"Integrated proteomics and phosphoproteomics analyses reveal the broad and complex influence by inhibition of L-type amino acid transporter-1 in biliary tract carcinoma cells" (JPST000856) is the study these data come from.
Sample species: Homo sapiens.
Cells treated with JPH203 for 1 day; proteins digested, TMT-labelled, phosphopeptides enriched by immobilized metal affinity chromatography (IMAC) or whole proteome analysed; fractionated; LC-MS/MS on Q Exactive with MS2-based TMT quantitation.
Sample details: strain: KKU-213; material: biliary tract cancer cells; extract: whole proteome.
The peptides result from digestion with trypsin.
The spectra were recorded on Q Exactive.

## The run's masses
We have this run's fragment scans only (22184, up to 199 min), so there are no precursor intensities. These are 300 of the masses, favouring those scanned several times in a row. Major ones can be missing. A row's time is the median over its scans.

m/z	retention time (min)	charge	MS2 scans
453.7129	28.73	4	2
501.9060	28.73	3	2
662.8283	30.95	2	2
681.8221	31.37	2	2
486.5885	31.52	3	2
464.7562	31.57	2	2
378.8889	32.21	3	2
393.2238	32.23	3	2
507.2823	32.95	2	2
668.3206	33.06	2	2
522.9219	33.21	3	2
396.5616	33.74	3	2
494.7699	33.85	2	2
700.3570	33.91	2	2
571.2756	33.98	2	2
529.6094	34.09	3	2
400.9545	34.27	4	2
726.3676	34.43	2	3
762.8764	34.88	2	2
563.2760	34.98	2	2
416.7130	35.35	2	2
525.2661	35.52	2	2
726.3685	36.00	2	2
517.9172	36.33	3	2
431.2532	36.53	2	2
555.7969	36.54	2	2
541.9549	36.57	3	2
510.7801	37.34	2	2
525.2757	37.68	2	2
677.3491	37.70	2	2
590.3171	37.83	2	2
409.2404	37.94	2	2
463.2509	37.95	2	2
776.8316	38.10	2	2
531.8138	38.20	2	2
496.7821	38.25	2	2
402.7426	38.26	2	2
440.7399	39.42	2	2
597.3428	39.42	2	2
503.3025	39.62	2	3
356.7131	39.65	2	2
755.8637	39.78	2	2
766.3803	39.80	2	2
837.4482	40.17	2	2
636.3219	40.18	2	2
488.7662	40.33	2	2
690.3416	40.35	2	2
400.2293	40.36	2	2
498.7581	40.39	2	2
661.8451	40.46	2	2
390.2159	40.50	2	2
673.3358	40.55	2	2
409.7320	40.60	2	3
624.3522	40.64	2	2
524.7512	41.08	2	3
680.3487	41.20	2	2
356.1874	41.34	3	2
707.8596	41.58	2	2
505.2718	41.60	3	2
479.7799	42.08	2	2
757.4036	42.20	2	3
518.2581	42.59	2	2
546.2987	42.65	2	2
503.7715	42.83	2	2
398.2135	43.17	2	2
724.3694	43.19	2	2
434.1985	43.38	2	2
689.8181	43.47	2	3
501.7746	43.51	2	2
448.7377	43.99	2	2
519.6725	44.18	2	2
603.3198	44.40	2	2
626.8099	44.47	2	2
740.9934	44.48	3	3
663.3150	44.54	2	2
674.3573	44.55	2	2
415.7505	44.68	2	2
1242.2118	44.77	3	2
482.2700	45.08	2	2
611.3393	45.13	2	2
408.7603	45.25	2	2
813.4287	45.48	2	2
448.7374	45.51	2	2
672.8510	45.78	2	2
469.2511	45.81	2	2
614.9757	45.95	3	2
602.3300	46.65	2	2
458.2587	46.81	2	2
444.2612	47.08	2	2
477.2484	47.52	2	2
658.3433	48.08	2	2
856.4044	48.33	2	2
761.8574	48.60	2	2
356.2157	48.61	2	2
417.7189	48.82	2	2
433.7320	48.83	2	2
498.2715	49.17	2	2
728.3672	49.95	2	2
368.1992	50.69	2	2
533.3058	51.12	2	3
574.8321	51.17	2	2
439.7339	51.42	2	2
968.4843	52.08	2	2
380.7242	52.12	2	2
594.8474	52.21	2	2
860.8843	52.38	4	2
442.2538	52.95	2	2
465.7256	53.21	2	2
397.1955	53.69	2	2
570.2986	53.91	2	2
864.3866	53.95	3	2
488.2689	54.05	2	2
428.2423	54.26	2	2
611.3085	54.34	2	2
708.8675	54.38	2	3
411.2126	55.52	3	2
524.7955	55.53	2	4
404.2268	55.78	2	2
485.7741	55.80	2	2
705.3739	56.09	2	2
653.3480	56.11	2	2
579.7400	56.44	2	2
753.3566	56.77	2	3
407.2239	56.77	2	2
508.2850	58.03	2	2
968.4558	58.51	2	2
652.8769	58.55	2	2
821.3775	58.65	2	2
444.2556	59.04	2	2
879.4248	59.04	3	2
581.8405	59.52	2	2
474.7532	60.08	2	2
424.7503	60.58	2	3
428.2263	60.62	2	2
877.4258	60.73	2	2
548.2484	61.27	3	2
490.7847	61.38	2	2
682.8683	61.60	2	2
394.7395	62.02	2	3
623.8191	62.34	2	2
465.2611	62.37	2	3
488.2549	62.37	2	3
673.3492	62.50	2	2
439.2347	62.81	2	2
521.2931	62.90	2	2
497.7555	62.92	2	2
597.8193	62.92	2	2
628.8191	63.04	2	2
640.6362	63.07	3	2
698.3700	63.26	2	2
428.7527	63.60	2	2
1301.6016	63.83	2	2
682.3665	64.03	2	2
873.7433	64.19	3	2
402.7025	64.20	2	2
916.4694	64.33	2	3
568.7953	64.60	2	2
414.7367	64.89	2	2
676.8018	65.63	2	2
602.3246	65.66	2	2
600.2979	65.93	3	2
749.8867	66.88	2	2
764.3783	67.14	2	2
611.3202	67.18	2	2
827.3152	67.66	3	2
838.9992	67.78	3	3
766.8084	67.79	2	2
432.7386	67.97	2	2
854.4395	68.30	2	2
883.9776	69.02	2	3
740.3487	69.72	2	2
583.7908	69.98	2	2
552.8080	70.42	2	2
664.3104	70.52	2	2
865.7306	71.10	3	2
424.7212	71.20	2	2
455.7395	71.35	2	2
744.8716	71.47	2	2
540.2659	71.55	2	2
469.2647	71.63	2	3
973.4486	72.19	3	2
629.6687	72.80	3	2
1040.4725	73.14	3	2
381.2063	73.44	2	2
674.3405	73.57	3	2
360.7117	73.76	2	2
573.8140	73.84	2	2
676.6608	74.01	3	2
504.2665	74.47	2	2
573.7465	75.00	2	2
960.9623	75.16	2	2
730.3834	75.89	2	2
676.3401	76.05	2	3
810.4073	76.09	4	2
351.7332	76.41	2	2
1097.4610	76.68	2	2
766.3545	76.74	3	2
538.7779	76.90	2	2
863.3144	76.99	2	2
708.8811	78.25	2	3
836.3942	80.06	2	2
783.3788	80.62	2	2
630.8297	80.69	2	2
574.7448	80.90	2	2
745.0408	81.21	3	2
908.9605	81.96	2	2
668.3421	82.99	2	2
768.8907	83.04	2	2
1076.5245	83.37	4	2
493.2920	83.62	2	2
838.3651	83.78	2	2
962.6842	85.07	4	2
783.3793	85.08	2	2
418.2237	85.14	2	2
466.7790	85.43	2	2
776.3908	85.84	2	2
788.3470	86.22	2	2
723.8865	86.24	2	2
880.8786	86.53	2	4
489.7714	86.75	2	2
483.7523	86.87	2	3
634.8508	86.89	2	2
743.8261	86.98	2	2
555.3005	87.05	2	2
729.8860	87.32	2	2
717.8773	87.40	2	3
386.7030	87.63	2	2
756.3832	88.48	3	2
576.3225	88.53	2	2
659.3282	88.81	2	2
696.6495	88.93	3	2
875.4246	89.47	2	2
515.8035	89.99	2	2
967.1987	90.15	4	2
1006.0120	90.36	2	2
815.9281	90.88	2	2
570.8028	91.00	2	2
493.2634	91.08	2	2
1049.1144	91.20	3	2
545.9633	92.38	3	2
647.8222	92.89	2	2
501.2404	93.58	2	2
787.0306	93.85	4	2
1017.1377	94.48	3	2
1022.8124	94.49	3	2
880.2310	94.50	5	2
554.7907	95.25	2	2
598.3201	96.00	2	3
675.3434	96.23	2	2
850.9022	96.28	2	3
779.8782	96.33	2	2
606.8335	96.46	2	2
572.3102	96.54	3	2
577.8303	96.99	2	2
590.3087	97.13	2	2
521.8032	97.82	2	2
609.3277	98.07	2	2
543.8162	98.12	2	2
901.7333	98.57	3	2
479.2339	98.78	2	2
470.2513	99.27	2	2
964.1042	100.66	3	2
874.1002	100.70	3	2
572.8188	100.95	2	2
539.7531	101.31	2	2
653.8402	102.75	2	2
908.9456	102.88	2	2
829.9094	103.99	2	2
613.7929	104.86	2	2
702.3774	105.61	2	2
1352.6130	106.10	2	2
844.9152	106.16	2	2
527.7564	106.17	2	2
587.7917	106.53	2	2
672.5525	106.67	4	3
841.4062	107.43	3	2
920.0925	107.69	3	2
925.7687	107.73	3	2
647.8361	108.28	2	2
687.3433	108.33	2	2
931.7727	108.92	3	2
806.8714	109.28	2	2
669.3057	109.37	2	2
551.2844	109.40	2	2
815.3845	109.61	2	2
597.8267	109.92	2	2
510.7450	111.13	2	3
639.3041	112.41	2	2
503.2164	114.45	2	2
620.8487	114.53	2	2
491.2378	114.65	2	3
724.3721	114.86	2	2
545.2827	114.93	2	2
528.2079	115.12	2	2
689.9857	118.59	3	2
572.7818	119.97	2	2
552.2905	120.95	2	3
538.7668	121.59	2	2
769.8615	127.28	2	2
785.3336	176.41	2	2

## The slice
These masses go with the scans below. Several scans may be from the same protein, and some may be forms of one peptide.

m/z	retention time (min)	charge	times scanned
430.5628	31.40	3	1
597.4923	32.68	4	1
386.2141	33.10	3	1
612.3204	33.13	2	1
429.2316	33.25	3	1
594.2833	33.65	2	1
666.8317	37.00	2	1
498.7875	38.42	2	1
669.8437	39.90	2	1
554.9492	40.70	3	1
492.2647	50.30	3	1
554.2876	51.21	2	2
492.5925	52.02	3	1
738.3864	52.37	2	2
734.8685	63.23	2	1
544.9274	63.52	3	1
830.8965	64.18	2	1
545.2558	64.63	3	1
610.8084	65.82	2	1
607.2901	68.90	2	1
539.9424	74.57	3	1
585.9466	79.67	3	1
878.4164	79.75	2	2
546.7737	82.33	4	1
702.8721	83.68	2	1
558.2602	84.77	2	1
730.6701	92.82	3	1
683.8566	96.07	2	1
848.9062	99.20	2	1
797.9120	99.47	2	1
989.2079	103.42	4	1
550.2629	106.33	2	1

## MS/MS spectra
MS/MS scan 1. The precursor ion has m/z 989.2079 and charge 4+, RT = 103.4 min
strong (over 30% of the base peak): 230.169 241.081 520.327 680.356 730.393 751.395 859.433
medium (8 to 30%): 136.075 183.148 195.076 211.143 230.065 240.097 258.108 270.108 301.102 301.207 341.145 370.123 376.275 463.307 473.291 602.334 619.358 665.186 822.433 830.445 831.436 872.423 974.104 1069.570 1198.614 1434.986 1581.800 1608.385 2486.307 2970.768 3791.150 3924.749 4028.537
Call: [TMT6plex]-AATEQEPLEGTEQTLDAEEEQEESEEAAC[Carbamidomethyl]GSK[TMT6plex] (fairly confident, 90%)
Source protein: Activator of basal transcription 1 (ABT1, Q9ULW3)
Fragment annotation: [(183.15, "int. PL-CO"), (211.14, "int. PL"), (230.17, "whole tag"), (240.10, "int. EQ-H2O"), (258.11, "int. EQ"), (301.21, "b1"), (376.28, "y1"), (463.31, "y2"), (473.29, "b3"), (520.33, "y3"), (602.33, "b4"), (680.36, "y4"), (730.39, "b5"), (751.40, "y5"), (822.43, "y6"), (831.44, "a6"), (859.43, "b6"), (1069.57, "b8"), (1198.61, "b9")]

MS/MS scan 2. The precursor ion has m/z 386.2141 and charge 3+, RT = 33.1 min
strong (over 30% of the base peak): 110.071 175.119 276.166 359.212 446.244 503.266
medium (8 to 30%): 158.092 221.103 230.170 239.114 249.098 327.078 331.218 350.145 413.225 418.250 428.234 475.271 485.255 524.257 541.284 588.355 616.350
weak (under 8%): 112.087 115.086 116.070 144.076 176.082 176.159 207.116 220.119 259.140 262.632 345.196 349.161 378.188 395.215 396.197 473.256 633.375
Call: [TMT6plex]-ESGLQHTR (confident, 99%)
Source protein: Plakophilin-2 (PKP2, Q99959)
Fragment annotation: [(110.07, "imm(H)"), (112.09, "imm(R-NH3)"), (158.09, "y1-NH3"), (175.12, "y1"), (207.12, "y3^2+"), (221.10, "int. HT-H2O"), (230.17, "whole tag"), (239.11, "int. HT"), (259.14, "y2-NH3"), (262.63, "y4-NH3^2+"), (276.17, "y2"), (331.22, "a1"), (359.21, "b1"), (395.22, "y3-H2O"), (396.20, "y3-NH3"), (413.23, "y3"), (418.25, "a2"), (428.23, "b2-H2O"), (446.24, "b2"), (475.27, "a3"), (485.26, "b3-H2O"), (503.27, "b3"), (524.26, "y4-NH3"), (541.28, "y4"), (588.36, "a4"), (616.35, "b4")]

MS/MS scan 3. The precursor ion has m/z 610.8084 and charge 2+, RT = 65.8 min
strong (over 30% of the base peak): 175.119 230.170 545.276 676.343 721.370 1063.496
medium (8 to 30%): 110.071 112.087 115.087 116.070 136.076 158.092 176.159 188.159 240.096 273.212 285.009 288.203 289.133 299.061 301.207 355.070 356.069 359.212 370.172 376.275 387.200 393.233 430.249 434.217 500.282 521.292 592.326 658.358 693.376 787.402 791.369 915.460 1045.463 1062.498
Call: [TMT6plex]-AEDIEQMR (confident, 99%)
Source protein: TBC1 domain family member 9B (TBC1D9B, Q66K14)
Fragment annotation: [(112.09, "imm(R-NH3)"), (158.09, "y1-NH3"), (175.12, "y1"), (230.17, "whole tag"), (273.21, "a1"), (289.13, "y2-NH3"), (301.21, "b1"), (430.25, "b2"), (434.22, "y3"), (545.28, "b3"), (658.36, "b4"), (676.34, "y5"), (787.40, "b5"), (791.37, "y6"), (915.46, "b6")]

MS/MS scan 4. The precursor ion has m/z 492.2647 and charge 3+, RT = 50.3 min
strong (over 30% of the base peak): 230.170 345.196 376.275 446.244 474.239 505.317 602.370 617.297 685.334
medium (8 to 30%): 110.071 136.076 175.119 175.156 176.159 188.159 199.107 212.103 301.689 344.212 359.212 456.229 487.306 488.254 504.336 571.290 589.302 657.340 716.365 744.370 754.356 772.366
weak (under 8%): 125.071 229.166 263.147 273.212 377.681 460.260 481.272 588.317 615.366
Call: [TMT6plex]-DEPNSTPEK[TMT6plex] (confident, 99%)
Source protein: Ribosomal L1 domain-containing protein 1 (RSL1D1, O76021)
Fragment annotation: [(199.11, "int. TP"), (212.10, "int. PN"), (230.17, "whole tag"), (301.69, "y3^2+"), (345.20, "b1"), (376.28, "y1"), (446.24, "a2"), (456.23, "b2-H2O"), (474.24, "b2"), (487.31, "y2-H2O"), (505.32, "y2"), (571.29, "b3"), (602.37, "y3"), (657.34, "a4"), (685.33, "b4"), (744.37, "a5"), (754.36, "b5-H2O"), (772.37, "b5")]

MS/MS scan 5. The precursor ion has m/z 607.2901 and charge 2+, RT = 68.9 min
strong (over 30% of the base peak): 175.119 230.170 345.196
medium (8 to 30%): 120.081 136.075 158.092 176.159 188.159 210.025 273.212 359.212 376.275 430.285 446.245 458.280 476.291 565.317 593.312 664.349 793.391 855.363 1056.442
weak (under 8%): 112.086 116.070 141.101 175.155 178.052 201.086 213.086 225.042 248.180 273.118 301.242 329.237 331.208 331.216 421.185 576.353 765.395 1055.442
Call: [TMT6plex]-ESFAEMN[Deamidated]R (confident, 99%)
Source protein: Cytochrome c oxidase subunit 4 isoform 1, mitochondrial (COX4I1, P13073)
Fragment annotation: [(112.09, "imm(R-NH3)"), (120.08, "imm(F)"), (158.09, "y1-NH3"), (175.12, "y1"), (230.17, "whole tag"), (273.12, "y2-NH3"), (331.22, "a1"), (359.21, "b1"), (421.19, "y3"), (446.25, "b2"), (565.32, "a3"), (593.31, "b3"), (664.35, "b4"), (765.40, "a5"), (793.39, "b5"), (855.36, "y7")]

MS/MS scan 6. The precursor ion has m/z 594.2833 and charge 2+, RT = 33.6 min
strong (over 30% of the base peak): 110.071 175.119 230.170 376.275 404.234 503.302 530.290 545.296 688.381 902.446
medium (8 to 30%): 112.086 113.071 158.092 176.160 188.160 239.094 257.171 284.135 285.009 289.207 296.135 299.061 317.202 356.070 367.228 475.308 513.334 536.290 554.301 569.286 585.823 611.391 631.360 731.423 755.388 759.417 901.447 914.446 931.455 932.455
Call: [TMT6plex]-SSVQGASS[Phospho]R (fairly confident, 85%) / [TMT6plex]-SSVQGAS[Phospho]SR (doubtful, 10%)
Source protein: BAG family molecular chaperone regulator 3 (BAG3, O95817)
Fragment annotation (best match): [(112.09, "imm(R-NH3)"), (158.09, "y1-NH3"), (175.12, "y1"), (230.17, "whole tag"), (289.21, "a1"), (317.20, "b1"), (404.23, "b2"), (475.31, "a3"), (503.30, "b3"), (545.30, "p-H3PO4^2+"), (631.36, "b4"), (688.38, "b5"), (731.42, "a6"), (759.42, "b6")]

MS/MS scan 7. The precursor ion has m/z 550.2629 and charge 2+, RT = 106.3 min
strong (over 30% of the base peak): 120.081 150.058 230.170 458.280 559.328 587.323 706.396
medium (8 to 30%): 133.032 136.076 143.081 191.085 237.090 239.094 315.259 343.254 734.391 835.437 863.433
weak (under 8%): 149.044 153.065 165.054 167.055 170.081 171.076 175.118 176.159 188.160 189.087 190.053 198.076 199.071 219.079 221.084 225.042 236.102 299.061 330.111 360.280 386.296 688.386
Call: [TMT6plex]-IDEFESM (confident, 99%)
Source protein: Moesin (MSN, P26038) (or a close relative)
Fragment annotation: [(120.08, "imm(F)"), (150.06, "y1"), (219.08, "y2-H2O"), (230.17, "whole tag"), (237.09, "y2"), (315.26, "a1"), (343.25, "b1"), (458.28, "b2"), (559.33, "a3"), (587.32, "b3"), (706.40, "a4"), (734.39, "b4"), (835.44, "a5"), (863.43, "b5")]

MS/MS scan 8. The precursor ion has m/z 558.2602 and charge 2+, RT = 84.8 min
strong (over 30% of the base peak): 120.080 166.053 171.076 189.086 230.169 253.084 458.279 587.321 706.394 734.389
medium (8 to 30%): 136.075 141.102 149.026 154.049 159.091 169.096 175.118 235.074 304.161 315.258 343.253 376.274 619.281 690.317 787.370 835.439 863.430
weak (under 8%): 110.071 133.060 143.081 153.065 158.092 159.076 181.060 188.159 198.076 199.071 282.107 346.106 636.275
Compared with scan 7, the neutral mass is about 15.99 Da heavier. Shared peaks include that scan's b1, b2, b3, b4 and b5. Moved by the same mass: scan 7's y1 to 166.05, y2 to 253.08.
Call: [TMT6plex]-IDEFESM[Oxidation] (confident, 99%)
Source protein: Moesin (MSN, P26038) (or a close relative)
Fragment annotation: [(120.08, "imm(F)"), (166.05, "y1"), (189.09, "y2-CH4SO"), (230.17, "whole tag"), (235.07, "y2-H2O"), (253.08, "y2"), (315.26, "a1"), (343.25, "b1"), (458.28, "b2"), (587.32, "b3"), (706.39, "a4"), (734.39, "b4"), (835.44, "a5"), (863.43, "b5")]

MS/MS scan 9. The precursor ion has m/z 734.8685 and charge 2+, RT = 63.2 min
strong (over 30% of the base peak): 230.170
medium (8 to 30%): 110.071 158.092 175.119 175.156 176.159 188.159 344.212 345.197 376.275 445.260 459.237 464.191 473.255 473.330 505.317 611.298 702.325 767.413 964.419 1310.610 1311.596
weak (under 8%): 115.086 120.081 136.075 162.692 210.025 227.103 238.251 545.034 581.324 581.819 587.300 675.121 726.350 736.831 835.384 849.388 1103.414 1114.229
Call: [TMT6plex]-NENDFDEK[TMT6plex] (confident, 99%)
Source protein: Mesoderm induction early response protein 1 (MIER1, Q8N108)
Fragment annotation: [(120.08, "imm(F)"), (230.17, "whole tag"), (344.21, "b1"), (376.28, "y1"), (445.26, "a2"), (473.26, "b2"), (505.32, "y2"), (587.30, "b3"), (702.33, "b4"), (726.35, "p-NH3^2+"), (767.41, "y4"), (849.39, "b5"), (964.42, "b6")]

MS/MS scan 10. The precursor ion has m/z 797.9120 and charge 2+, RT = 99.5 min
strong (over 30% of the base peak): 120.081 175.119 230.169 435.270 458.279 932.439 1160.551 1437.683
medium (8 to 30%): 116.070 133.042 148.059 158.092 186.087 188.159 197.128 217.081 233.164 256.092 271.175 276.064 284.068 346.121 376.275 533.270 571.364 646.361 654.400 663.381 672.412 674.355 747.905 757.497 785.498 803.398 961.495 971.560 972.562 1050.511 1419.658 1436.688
Call: [TMT6plex]-K[Succinyl]SEEEIDFLR (fairly confident, 90%)
Source protein: Eukaryotic translation initiation factor 3 subunit L (EIF3L, Q9Y262)
Fragment annotation: [(120.08, "imm(F)"), (158.09, "y1-NH3"), (175.12, "y1"), (217.08, "int. SE"), (230.17, "whole tag"), (271.18, "y2-NH3"), (346.12, "int. SEE"), (435.27, "y3"), (458.28, "b1"), (533.27, "y4-NH3"), (646.36, "a3"), (663.38, "y5"), (674.36, "b3"), (803.40, "b4"), (932.44, "b5"), (1050.51, "y8"), (1160.55, "b7")]

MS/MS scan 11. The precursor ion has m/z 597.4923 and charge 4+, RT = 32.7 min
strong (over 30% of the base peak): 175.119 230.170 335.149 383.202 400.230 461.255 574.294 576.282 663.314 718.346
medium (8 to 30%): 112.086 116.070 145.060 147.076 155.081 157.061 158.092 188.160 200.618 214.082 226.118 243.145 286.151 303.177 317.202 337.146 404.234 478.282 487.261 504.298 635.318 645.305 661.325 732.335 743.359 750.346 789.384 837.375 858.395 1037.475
Call: [TMT6plex]-SSGSRS[Phospho]PS[Phospho]PSGGS[Phospho]GWGSPQR (doubtful, 20%) / [TMT6plex]-SSGSRS[Phospho]PS[Phospho]PSGGSGWGS[Phospho]PQR (doubtful, 15%) / [TMT6plex]-SSGSRS[Phospho]PS[Phospho]PS[Phospho]GGSGWGSPQR (doubtful, 10%) / [TMT6plex]-SSGS[Phospho]RSPS[Phospho]PSGGS[Phospho]GWGSPQR (doubtful, 5%)
Source protein: Serine/arginine repetitive matrix protein 3 (SRRM3, A6NNA2), if the peptide is right
Fragment annotation (best match): [(112.09, "imm(R-NH3)"), (158.09, "y1-NH3"), (175.12, "y1"), (200.62, "y3^2+"), (230.17, "whole tag"), (286.15, "y2-NH3"), (303.18, "y2"), (317.20, "b1"), (383.20, "y3-NH3"), (400.23, "y3"), (404.23, "b2"), (461.26, "b3"), (487.26, "y4")]

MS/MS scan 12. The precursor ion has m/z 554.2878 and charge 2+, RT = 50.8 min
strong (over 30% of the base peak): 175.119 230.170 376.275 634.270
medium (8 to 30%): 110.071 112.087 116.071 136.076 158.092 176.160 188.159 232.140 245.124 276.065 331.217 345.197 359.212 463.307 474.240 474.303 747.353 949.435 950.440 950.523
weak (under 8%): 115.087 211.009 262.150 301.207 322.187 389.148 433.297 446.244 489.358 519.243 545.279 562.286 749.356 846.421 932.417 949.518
Call: [TMT6plex]-EC[Carbamidomethyl]DIVSR (confident, 99%)
Source protein: CLIP-associating protein 1 (CLASP1, Q7Z460)
Fragment annotation: [(112.09, "imm(R-NH3)"), (158.09, "y1-NH3"), (175.12, "y1"), (230.17, "whole tag"), (245.12, "y2-NH3"), (262.15, "y2"), (276.07, "int. C[Carbamidomethyl]D"), (331.22, "a1"), (359.21, "b1"), (389.15, "int. C[Carbamidomethyl]DI"), (474.30, "y4"), (519.24, "b2"), (545.28, "p-H2O^2+"), (634.27, "b3"), (747.35, "b4"), (749.36, "y6"), (846.42, "b5")]

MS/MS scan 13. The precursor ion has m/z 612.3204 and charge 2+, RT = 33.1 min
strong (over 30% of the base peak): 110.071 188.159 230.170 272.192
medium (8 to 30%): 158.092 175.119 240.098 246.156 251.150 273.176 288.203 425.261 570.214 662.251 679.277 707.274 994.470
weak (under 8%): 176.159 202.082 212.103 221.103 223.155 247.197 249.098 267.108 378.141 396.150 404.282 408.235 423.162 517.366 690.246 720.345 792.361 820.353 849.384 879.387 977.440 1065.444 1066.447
Call: unassigned

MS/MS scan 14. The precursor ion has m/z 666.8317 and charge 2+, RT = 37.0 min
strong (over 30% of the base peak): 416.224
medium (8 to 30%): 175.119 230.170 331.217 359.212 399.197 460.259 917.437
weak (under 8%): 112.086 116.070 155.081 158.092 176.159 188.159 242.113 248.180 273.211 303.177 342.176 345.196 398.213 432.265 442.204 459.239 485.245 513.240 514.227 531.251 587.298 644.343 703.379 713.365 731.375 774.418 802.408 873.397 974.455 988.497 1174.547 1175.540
Call: [TMT6plex]-ETPSSAN[Deamidated]GPSR (confident, 99%)
Source protein: BAG family molecular chaperone regulator 3 (BAG3, O95817)
Fragment annotation: [(112.09, "imm(R-NH3)"), (155.08, "int. GP"), (158.09, "y1-NH3"), (175.12, "y1"), (230.17, "whole tag"), (242.11, "int. GPS"), (331.22, "a1"), (342.18, "y3-NH3"), (359.21, "b1"), (398.21, "y4-H2O"), (399.20, "y4-NH3"), (416.22, "y4"), (432.27, "a2"), (460.26, "b2"), (513.24, "y5-H2O"), (514.23, "y5-NH3"), (531.25, "y5"), (644.34, "b4"), (703.38, "a5"), (713.37, "b5-H2O"), (731.38, "b5"), (774.42, "a6"), (802.41, "b6"), (873.40, "y9"), (917.44, "b7"), (974.46, "b8")]

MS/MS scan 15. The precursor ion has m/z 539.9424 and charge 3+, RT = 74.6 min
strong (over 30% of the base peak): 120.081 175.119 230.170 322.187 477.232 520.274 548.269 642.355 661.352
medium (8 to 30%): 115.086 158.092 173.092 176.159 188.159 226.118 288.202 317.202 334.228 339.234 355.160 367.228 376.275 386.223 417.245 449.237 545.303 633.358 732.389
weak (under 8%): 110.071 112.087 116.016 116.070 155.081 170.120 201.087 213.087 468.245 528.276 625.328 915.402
Call: [TMT6plex]-SC[Carbamidomethyl]ALAEDPQELR (confident, 99%)
Source protein: Cell division cycle and apoptosis regulator protein 1 (CCAR1, Q8IX12)
Fragment annotation: [(112.09, "imm(R-NH3)"), (158.09, "y1-NH3"), (173.09, "int. AE-CO"), (175.12, "y1"), (201.09, "int. AE"), (213.09, "int. DP"), (226.12, "int. PQ"), (230.17, "whole tag"), (288.20, "y2"), (317.20, "b1"), (355.16, "int. PQE"), (417.25, "y3"), (449.24, "a2"), (468.25, "int. PQEL"), (477.23, "b2"), (520.27, "a3"), (528.28, "y4-NH3"), (545.30, "y4"), (548.27, "b3"), (625.33, "y5-NH3"), (633.36, "a4"), (642.36, "y5"), (661.35, "b4"), (732.39, "b5")]

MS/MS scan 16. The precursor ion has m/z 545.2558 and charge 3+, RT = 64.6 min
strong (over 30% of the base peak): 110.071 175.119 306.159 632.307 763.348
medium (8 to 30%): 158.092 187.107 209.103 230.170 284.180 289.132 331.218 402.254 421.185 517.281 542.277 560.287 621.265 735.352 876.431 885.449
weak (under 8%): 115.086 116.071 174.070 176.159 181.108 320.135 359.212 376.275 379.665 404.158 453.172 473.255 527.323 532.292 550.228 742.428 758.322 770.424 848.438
Call: [TMT6plex]-TAN[Deamidated]DMIHAEN[Deamidated]MR (confident, 99%)
Source protein: Moesin (MSN, P26038)
Fragment annotation: [(110.07, "imm(H)"), (158.09, "y1-NH3"), (175.12, "y1"), (181.11, "int. HA-CO"), (209.10, "int. HA"), (230.17, "whole tag"), (289.13, "y2-NH3"), (306.16, "y2"), (331.22, "b1"), (379.67, "y6^2+"), (402.25, "b2"), (404.16, "y3-NH3"), (421.19, "y3"), (453.17, "int. HAEN[Deamidated]"), (517.28, "b3"), (550.23, "y4"), (621.27, "y5"), (632.31, "b4"), (735.35, "a5"), (758.32, "y6"), (763.35, "b5"), (848.44, "a6"), (876.43, "b6")]

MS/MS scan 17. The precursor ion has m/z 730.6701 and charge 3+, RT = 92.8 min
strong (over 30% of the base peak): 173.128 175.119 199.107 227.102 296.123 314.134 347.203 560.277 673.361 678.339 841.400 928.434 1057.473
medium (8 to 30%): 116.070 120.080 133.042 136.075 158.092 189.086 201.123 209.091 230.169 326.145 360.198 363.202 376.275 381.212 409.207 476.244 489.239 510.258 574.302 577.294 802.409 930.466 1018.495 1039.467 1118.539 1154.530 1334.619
Call: [TMT6plex]-VT[Phospho]SVC[Carbamidomethyl]SETSQELAEGQR (leaning, 80%) / [TMT6plex]-VTS[Phospho]VC[Carbamidomethyl]SETSQELAEGQR (doubtful, 20%)
Source protein: PDZ and LIM domain protein 5 (PDLIM5, Q96HC4)
Fragment annotation (best match): [(133.04, "imm(C(cam))"), (158.09, "y1-NH3"), (175.12, "y1"), (230.17, "whole tag"), (360.20, "y3"), (489.24, "y4"), (510.26, "b2"), (560.28, "y5"), (673.36, "y6"), (678.34, "b4-H2O"), (802.41, "y7"), (930.47, "y8"), (1118.54, "y10"), (1334.62, "y12")]

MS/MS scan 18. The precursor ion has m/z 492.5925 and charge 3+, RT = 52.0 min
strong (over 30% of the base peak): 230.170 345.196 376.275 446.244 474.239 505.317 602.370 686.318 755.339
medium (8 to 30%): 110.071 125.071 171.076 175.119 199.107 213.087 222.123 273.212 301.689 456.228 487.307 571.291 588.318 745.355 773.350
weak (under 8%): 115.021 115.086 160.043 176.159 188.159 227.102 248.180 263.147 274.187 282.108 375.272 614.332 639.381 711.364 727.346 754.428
Relative to scan 4, this peptide measures about 0.98 Da heavier. Recurring here: that scan's b1, b2, b3, y1, y2, y3 and y3^2+. Shifted by that mass: scan 4's b4 to 686.32, b5 to 773.35.
Call: [TMT6plex]-DEPN[Deamidated]STPEK[TMT6plex] (confident, 99%)
Source protein: Ribosomal L1 domain-containing protein 1 (RSL1D1, O76021)
Fragment annotation: [(199.11, "int. TP"), (213.09, "int. PN[Deamidated]"), (227.10, "int. EP"), (230.17, "whole tag"), (301.69, "y3^2+"), (345.20, "b1"), (376.28, "y1"), (446.24, "a2"), (456.23, "b2-H2O"), (474.24, "b2"), (487.31, "y2-H2O"), (505.32, "y2"), (571.29, "b3"), (602.37, "y3"), (686.32, "b4"), (745.36, "a5"), (755.34, "b5-H2O"), (773.35, "b5")]

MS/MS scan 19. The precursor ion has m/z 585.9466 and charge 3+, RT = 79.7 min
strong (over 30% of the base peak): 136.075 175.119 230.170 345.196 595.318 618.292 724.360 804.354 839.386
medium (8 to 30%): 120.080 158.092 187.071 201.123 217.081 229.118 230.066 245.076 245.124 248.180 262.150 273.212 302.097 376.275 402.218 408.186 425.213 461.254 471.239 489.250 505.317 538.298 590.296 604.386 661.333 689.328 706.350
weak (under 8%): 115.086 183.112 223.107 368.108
Call: [TMT6plex]-N[Deamidated]GSEADIDEGLYSR (confident, 99%)
Source protein: Ubiquitin-like modifier-activating enzyme 1 (UBA1, P22314)
Fragment annotation: [(136.08, "imm(Y)"), (158.09, "y1-NH3"), (175.12, "y1"), (187.07, "int. AD"), (201.12, "int. DI-CO"), (217.08, "int. SE"), (229.12, "int. DI"), (230.17, "whole tag"), (245.08, "int. DE"), (245.12, "y2-NH3"), (262.15, "y2"), (302.10, "int. DEG"), (345.20, "b1"), (402.22, "b2"), (408.19, "y3-NH3"), (425.21, "y3"), (461.25, "a3"), (471.24, "b3-H2O"), (489.25, "b3"), (538.30, "y4"), (590.30, "a4"), (595.32, "y5"), (618.29, "b4"), (661.33, "a5"), (689.33, "b5"), (706.35, "y6-H2O"), (724.36, "y6"), (804.35, "b6"), (839.39, "y7")]

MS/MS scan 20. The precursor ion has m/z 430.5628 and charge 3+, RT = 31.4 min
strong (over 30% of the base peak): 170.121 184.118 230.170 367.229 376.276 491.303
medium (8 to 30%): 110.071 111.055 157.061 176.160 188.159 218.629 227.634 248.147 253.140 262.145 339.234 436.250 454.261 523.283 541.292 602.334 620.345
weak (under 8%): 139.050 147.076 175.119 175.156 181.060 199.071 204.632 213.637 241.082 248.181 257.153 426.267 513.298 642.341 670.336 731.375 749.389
Call: [TMT6plex]-HSSEEDK[TMT6plex] (confident, 99%)
Source protein: Serine/threonine-protein kinase PRP4 homolog (PRP4K, Q13523)
Fragment annotation: [(110.07, "imm(H)"), (184.12, "b1^2+"), (218.63, "b2-H2O^2+"), (227.63, "b2^2+"), (230.17, "whole tag"), (262.15, "b3-H2O^2+"), (339.23, "a1"), (367.23, "b1"), (376.28, "y1"), (426.27, "a2"), (436.25, "b2-H2O"), (454.26, "b2"), (491.30, "y2"), (513.30, "a3"), (523.28, "b3-H2O"), (541.29, "b3"), (602.33, "y3-H2O"), (620.35, "y3"), (642.34, "a4"), (670.34, "b4"), (731.38, "y4-H2O"), (749.39, "y4")]

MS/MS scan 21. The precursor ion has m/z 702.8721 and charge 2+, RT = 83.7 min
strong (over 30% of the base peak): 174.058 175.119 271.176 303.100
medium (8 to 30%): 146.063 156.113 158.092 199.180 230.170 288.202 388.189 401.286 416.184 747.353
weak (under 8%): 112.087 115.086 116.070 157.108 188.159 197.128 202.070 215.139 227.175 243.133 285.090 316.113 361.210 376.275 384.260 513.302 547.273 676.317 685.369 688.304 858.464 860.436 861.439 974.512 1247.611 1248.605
Call: [TMT6plex]-MADEAILQER (confident, 99%)
Source protein: Nuclear receptor coactivator 5 (NCOA5, Q9HCD5)
Fragment annotation: [(112.09, "imm(R-NH3)"), (157.11, "y1-H2O"), (158.09, "y1-NH3"), (175.12, "y1"), (230.17, "whole tag"), (316.11, "int. ADE"), (361.21, "b1"), (547.27, "b3"), (676.32, "b4"), (747.35, "b5"), (858.46, "y7"), (860.44, "b6")]

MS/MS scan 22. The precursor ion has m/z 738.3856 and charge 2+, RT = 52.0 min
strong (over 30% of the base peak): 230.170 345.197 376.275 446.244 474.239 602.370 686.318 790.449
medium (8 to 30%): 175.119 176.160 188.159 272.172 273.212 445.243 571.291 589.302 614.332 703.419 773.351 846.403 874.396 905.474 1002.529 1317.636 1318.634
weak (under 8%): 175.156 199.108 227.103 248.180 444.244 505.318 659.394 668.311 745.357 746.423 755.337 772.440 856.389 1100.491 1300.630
Same neutral mass as scan 18, at another charge and at about the same time. Recurring here: scan 18's b1, b2, b3, b4, b5, y1, y2 and y3.
Call: [TMT6plex]-DEPN[Deamidated]STPEK[TMT6plex] (confident, 99%)
Source protein: Ribosomal L1 domain-containing protein 1 (RSL1D1, O76021)
Fragment annotation: [(199.11, "int. TP"), (227.10, "int. EP"), (230.17, "whole tag"), (345.20, "b1"), (376.28, "y1"), (446.24, "a2"), (474.24, "b2"), (505.32, "y2"), (571.29, "b3"), (602.37, "y3"), (668.31, "b4-H2O"), (686.32, "b4"), (703.42, "y4"), (745.36, "a5"), (755.34, "b5-H2O"), (772.44, "y5-H2O"), (773.35, "b5"), (790.45, "y5"), (846.40, "a6"), (856.39, "b6-H2O"), (874.40, "b6"), (905.47, "y6"), (1002.53, "y7"), (1100.49, "b8")]

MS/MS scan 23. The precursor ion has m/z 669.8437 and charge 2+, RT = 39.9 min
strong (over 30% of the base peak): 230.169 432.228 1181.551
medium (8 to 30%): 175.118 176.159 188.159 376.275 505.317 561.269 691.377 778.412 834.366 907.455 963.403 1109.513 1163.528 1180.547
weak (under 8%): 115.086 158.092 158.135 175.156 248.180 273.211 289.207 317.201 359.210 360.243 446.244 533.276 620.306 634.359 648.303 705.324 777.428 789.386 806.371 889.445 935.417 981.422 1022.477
Call: [TMT6plex]-SDESGEEK[TMT6plex] (confident, 99%)
Source protein: La-related protein 1 (LARP1, Q6PKG0)
Fragment annotation: [(230.17, "whole tag"), (289.21, "a1"), (317.20, "b1"), (376.28, "y1"), (432.23, "b2"), (505.32, "y2"), (533.28, "a3"), (561.27, "b3"), (620.31, "a4"), (634.36, "y3"), (648.30, "b4"), (691.38, "y4"), (705.32, "b5"), (778.41, "y5"), (806.37, "a6"), (834.37, "b6"), (889.45, "y6-H2O"), (907.46, "y6"), (935.42, "a7"), (963.40, "b7"), (1022.48, "y7")]

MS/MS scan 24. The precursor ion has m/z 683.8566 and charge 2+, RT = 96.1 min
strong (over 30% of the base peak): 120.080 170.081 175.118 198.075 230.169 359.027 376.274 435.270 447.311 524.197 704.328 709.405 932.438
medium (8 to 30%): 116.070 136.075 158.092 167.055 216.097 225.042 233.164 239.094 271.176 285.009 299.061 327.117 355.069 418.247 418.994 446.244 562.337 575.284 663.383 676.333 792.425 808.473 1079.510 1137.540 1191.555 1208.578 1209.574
Compared with scan 10, the neutral mass is about 228.11 Da lighter. The peaks in common include that scan's y1, y3 and y5. Shifted by that mass: that scan's b3 to 446.24 (b2 here), b4 to 575.28 (b3 here), b5 to 704.33 (b4 here), b7 to 932.44 (b6 here).
Call: [TMT6plex]-SEEEIDFLR (confident, 99%)
Source protein: Eukaryotic translation initiation factor 3 subunit L (EIF3L, Q9Y262)
Fragment annotation: [(120.08, "imm(F)"), (158.09, "y1-NH3"), (175.12, "y1"), (230.17, "whole tag"), (271.18, "y2-NH3"), (418.25, "a2"), (435.27, "y3"), (446.24, "b2"), (575.28, "b3"), (663.38, "y5"), (676.33, "a4"), (704.33, "b4"), (792.43, "y6"), (932.44, "b6"), (1079.51, "b7")]

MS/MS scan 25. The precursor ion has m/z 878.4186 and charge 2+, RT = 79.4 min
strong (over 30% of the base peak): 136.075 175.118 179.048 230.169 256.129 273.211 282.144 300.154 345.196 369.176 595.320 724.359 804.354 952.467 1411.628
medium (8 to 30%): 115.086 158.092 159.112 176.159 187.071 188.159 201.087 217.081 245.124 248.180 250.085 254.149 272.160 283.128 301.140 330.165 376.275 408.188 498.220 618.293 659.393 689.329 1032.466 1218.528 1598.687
The same neutral mass as scan 19, in a different charge state and at about the same time. Recurring here: that scan's b1, b4, b5, b6, y1, y5 and y6.
Call: [TMT6plex]-N[Deamidated]GSEADIDEGLYSR (confident, 99%)
Source protein: Ubiquitin-like modifier-activating enzyme 1 (UBA1, P22314)
Fragment annotation: [(136.08, "imm(Y)"), (158.09, "y1-NH3"), (175.12, "y1"), (187.07, "int. AD"), (201.09, "int. EA"), (217.08, "int. SE"), (230.17, "whole tag"), (245.12, "y2-NH3"), (300.15, "int. ADI"), (345.20, "b1"), (408.19, "y3-NH3"), (595.32, "y5"), (618.29, "b4"), (689.33, "b5"), (724.36, "y6"), (804.35, "b6"), (952.47, "y8"), (1032.47, "b8"), (1218.53, "b10"), (1411.63, "y13")]

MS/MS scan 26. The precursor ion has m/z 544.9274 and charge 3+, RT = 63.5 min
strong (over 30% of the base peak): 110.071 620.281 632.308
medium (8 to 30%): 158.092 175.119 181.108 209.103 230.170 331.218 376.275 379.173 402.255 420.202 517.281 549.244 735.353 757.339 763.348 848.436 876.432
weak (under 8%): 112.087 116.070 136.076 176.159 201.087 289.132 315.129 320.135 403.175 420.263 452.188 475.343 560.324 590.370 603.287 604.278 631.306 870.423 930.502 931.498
Relative to scan 16, the neutral mass is about 0.99 Da lighter. Shared peaks include that scan's b1, b2, b3, b4, b5, b6 and y1. Moved by the same mass, divided by the ion's charge: scan 16's y3 to 420.20, y4 to 549.24, y5 to 620.28, y6 to 757.34, y6^2+ to 379.17.
Call: [TMT6plex]-TAN[Deamidated]DMIHAENMR (confident, 99%)
Source protein: Moesin (MSN, P26038)
Fragment annotation: [(110.07, "imm(H)"), (112.09, "imm(R-NH3)"), (158.09, "y1-NH3"), (175.12, "y1"), (181.11, "int. HA-CO"), (201.09, "int. AE"), (209.10, "int. HA"), (230.17, "whole tag"), (289.13, "y2-NH3"), (315.13, "int. AEN"), (331.22, "b1"), (379.17, "y6^2+"), (402.26, "b2"), (403.18, "y3-NH3"), (420.20, "y3"), (452.19, "int. HAEN"), (517.28, "b3"), (549.24, "y4"), (620.28, "y5"), (632.31, "b4"), (735.35, "a5"), (757.34, "y6"), (763.35, "b5"), (848.44, "a6"), (870.42, "y7"), (876.43, "b6")]

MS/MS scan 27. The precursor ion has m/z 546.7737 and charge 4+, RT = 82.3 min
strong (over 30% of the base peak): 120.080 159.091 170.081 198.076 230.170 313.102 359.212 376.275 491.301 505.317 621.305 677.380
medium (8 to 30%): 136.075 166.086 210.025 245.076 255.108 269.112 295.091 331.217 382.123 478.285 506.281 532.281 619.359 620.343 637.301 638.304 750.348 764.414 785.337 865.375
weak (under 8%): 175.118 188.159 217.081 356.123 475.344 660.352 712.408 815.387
Call: [TMT6plex]-EFDEDSEDRLVN[Deamidated]EK[TMT6plex] (fairly confident, 95%)
Source protein: Septin-9 (SEPTIN9, Q9UHD8)
Fragment annotation: [(120.08, "imm(F)"), (217.08, "int. SE"), (230.17, "whole tag"), (245.08, "int. DE"), (331.22, "a1"), (359.21, "b1"), (376.28, "y1"), (478.29, "a2"), (505.32, "y2"), (506.28, "b2"), (620.34, "y3"), (621.31, "b3"), (660.35, "y9^2+"), (750.35, "b4"), (865.38, "b5")]

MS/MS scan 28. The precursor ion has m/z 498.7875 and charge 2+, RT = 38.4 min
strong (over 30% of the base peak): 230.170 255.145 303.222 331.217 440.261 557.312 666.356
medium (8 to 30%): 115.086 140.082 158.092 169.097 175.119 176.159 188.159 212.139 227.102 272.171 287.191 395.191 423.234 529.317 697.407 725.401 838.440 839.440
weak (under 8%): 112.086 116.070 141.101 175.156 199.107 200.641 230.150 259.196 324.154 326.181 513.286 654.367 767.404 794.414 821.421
Call: [TMT6plex]-TPEPAPR (confident, 99%)
Source protein: Septin-9 (SEPTIN9, Q9UHD8) (or a close relative)
Fragment annotation: [(112.09, "imm(R-NH3)"), (141.10, "int. PA-CO"), (158.09, "y1-NH3"), (169.10, "int. PA"), (175.12, "y1"), (199.11, "int. PE-CO"), (227.10, "int. PE"), (230.17, "whole tag"), (255.15, "y2-NH3"), (272.17, "y2"), (303.22, "a1"), (324.15, "int. PEP"), (326.18, "y3-NH3"), (331.22, "b1"), (395.19, "int. PEPA"), (423.23, "y4-NH3"), (440.26, "y4"), (529.32, "a3"), (557.31, "b3"), (654.37, "b4"), (666.36, "y6"), (697.41, "a5"), (725.40, "b5")]

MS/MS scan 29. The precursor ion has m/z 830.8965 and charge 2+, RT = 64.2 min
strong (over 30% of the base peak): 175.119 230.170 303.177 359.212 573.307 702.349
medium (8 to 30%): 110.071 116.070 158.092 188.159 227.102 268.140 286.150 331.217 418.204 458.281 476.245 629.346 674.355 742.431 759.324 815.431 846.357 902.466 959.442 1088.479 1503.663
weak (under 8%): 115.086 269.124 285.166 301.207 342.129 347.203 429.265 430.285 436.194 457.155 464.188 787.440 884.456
Call: [TMT6plex]-EVDEISPEDDQR (confident, 99%)
Source protein: RNA-binding protein 15 (RBM15, Q96T37)
Fragment annotation: [(158.09, "y1-NH3"), (175.12, "y1"), (227.10, "int. PE"), (230.17, "whole tag"), (285.17, "y2-H2O"), (286.15, "y2-NH3"), (303.18, "y2"), (331.22, "a1"), (342.13, "int. PED"), (359.21, "b1"), (418.20, "y3"), (430.29, "a2"), (457.16, "int. PEDD"), (458.28, "b2"), (573.31, "b3"), (674.36, "a4"), (702.35, "b4"), (759.32, "y6"), (787.44, "a5"), (815.43, "b5"), (846.36, "y7"), (884.46, "b6-H2O"), (902.47, "b6"), (959.44, "y8"), (1088.48, "y9")]

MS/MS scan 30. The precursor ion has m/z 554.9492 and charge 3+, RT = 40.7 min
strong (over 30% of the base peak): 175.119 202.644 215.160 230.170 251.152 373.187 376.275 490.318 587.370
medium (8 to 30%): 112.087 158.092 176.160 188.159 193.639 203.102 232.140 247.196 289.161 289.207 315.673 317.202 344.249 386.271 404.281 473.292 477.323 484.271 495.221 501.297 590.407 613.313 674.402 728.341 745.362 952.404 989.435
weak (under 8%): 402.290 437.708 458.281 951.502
Call: [TMT6plex]-RN[Deamidated]EDEDSPNK[TMT6plex] (confident, 99%)
Source protein: Large ribosomal subunit protein eL31 (RPL31, P62899)
Fragment annotation: [(112.09, "imm(R-NH3)"), (193.64, "b1^2+"), (230.17, "whole tag"), (251.15, "b2^2+"), (315.67, "b3^2+"), (373.19, "b4^2+"), (376.28, "y1"), (386.27, "b1"), (437.71, "b5^2+"), (473.29, "y2-NH3"), (484.27, "b2-NH3"), (490.32, "y2"), (495.22, "b6^2+"), (501.30, "b2"), (587.37, "y3"), (613.31, "b3-NH3"), (674.40, "y4"), (728.34, "b4-NH3"), (745.36, "b4"), (989.44, "b6")]

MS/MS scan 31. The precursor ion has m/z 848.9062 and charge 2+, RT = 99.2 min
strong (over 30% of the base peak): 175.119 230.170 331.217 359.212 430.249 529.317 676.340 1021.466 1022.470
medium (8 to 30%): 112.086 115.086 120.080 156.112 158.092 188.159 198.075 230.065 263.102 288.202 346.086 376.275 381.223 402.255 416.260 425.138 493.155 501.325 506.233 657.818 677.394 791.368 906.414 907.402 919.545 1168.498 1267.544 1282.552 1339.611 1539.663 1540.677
Call: [TMT6plex]-EAVFDDDMEQLR (confident, 99%)
Source protein: CLIP-associating protein 1 (CLASP1, Q7Z460)
Fragment annotation: [(112.09, "imm(R-NH3)"), (120.08, "imm(F)"), (158.09, "y1-NH3"), (175.12, "y1"), (230.17, "whole tag"), (263.10, "int. FD"), (288.20, "y2"), (331.22, "a1"), (346.09, "int. DDD"), (359.21, "b1"), (402.26, "a2"), (416.26, "y3"), (430.25, "b2"), (493.16, "int. FDDD"), (501.33, "a3"), (529.32, "b3"), (676.34, "y5"), (791.37, "y6"), (1021.47, "b7"), (1168.50, "y9")]

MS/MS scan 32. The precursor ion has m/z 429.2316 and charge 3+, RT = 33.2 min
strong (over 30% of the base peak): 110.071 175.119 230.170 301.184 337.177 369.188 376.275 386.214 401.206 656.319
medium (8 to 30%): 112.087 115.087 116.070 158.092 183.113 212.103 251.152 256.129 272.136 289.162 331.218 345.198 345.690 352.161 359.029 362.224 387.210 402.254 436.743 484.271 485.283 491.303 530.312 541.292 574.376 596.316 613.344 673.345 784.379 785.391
Call: [TMT6plex]-DRGDQVPNR (confident, 99%)
Source protein: Cell division cycle and apoptosis regulator protein 1 (CCAR1, Q8IX12)
Fragment annotation: [(112.09, "imm(R-NH3)"), (158.09, "y1-NH3"), (175.12, "y1"), (212.10, "int. PN"), (230.17, "whole tag"), (251.15, "b2^2+"), (272.14, "y2-NH3"), (289.16, "y2"), (337.18, "b4^2+"), (345.20, "b1"), (369.19, "y3-NH3"), (386.21, "y3"), (401.21, "b5^2+"), (484.27, "b2-NH3"), (485.28, "y4"), (541.29, "b3-NH3"), (596.32, "y5-NH3"), (613.34, "y5"), (656.32, "b4-NH3"), (673.35, "b4"), (784.38, "b5-NH3"), (785.39, "y7")]

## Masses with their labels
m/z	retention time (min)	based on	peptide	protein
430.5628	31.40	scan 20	[TMT6plex]-HSSEEDK[TMT6plex]	PRP4K
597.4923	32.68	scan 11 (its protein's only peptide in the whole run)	[TMT6plex]-SSGSRS[Phospho]PS[Phospho]PSGGS[Phospho]GWGSPQR (only a guess)	SRRM3, if the peptide is right (rests on one peptide)
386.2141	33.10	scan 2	[TMT6plex]-ESGLQHTR	PKP2
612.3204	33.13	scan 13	unassigned	-
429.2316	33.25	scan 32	[TMT6plex]-DRGDQVPNR	CCAR1
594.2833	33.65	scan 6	[TMT6plex]-SSVQGASS[Phospho]R (site uncertain)	BAG3
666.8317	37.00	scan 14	[TMT6plex]-ETPSSAN[Deamidated]GPSR	BAG3
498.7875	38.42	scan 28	[TMT6plex]-TPEPAPR	SEPTIN9 (or a close relative)
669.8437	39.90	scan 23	[TMT6plex]-SDESGEEK[TMT6plex]	LARP1
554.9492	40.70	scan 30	[TMT6plex]-RN[Deamidated]EDEDSPNK[TMT6plex]	RPL31
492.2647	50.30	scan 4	[TMT6plex]-DEPNSTPEK[TMT6plex]	RSL1D1
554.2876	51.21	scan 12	[TMT6plex]-EC[Carbamidomethyl]DIVSR	CLASP1
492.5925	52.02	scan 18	[TMT6plex]-DEPN[Deamidated]STPEK[TMT6plex]	RSL1D1
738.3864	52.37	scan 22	[TMT6plex]-DEPN[Deamidated]STPEK[TMT6plex]	RSL1D1
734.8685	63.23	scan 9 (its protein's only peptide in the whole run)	[TMT6plex]-NENDFDEK[TMT6plex]	MIER1 (rests on one peptide)
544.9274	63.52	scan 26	[TMT6plex]-TAN[Deamidated]DMIHAENMR	MSN
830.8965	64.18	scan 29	[TMT6plex]-EVDEISPEDDQR	RBM15
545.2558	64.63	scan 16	[TMT6plex]-TAN[Deamidated]DMIHAEN[Deamidated]MR	MSN
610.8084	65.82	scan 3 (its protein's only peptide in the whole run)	[TMT6plex]-AEDIEQMR	TBC1D9B (rests on one peptide)
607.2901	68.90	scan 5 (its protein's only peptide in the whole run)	[TMT6plex]-ESFAEMN[Deamidated]R	COX4I1 (rests on one peptide)
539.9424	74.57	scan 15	[TMT6plex]-SC[Carbamidomethyl]ALAEDPQELR	CCAR1
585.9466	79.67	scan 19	[TMT6plex]-N[Deamidated]GSEADIDEGLYSR	UBA1
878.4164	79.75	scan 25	[TMT6plex]-N[Deamidated]GSEADIDEGLYSR	UBA1
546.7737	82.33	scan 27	[TMT6plex]-EFDEDSEDRLVN[Deamidated]EK[TMT6plex]	SEPTIN9
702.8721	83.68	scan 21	[TMT6plex]-MADEAILQER	NCOA5
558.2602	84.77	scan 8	[TMT6plex]-IDEFESM[Oxidation]	MSN (or a close relative)
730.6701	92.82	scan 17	[TMT6plex]-VT[Phospho]SVC[Carbamidomethyl]SETSQELAEGQR (site uncertain)	PDLIM5
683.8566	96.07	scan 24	[TMT6plex]-SEEEIDFLR	EIF3L
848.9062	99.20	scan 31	[TMT6plex]-EAVFDDDMEQLR	CLASP1
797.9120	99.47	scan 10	[TMT6plex]-K[Succinyl]SEEEIDFLR	EIF3L
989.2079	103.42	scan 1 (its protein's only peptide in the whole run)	[TMT6plex]-AATEQEPLEGTEQTLDAEEEQEESEEAAC[Carbamidomethyl]GSK[TMT6plex]	ABT1 (rests on one peptide)
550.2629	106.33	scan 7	[TMT6plex]-IDEFESM	MSN (or a close relative)

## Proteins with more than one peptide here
- Scans 6 and 14: 2 peptides of BAG family molecular chaperone regulator 3 (BAG3, O95817). These scans cover residues 61-71 and 268-276 of its 575 residues.
- Scans 7, 8, 16 and 26: 2 peptides of Moesin (MSN, P26038). These scans cover residues 539-550 and 571-577 of its 577 residues. 1 of the peptides could also come from a close relative.
- Scans 10 and 24: 2 peptides of Eukaryotic translation initiation factor 3 subunit L (EIF3L, Q9Y262). These scans cover residues 207-216 of its 564 residues.
- Scans 12 and 31: 2 peptides of CLIP-associating protein 1 (CLASP1, Q7Z460). These scans cover residues 1211-1217 and 1283-1294 of its 1538 residues.
- Scans 15 and 32: 2 peptides of Cell division cycle and apoptosis regulator protein 1 (CCAR1, Q8IX12). These scans cover residues 306-314 and 464-475 of its 1150 residues.
- Scans 27 and 28: 2 peptides of Septin-9 (SEPTIN9, Q9UHD8). These scans cover residues 142-148 and 477-490 of its 586 residues. 1 of the peptides could also come from a close relative.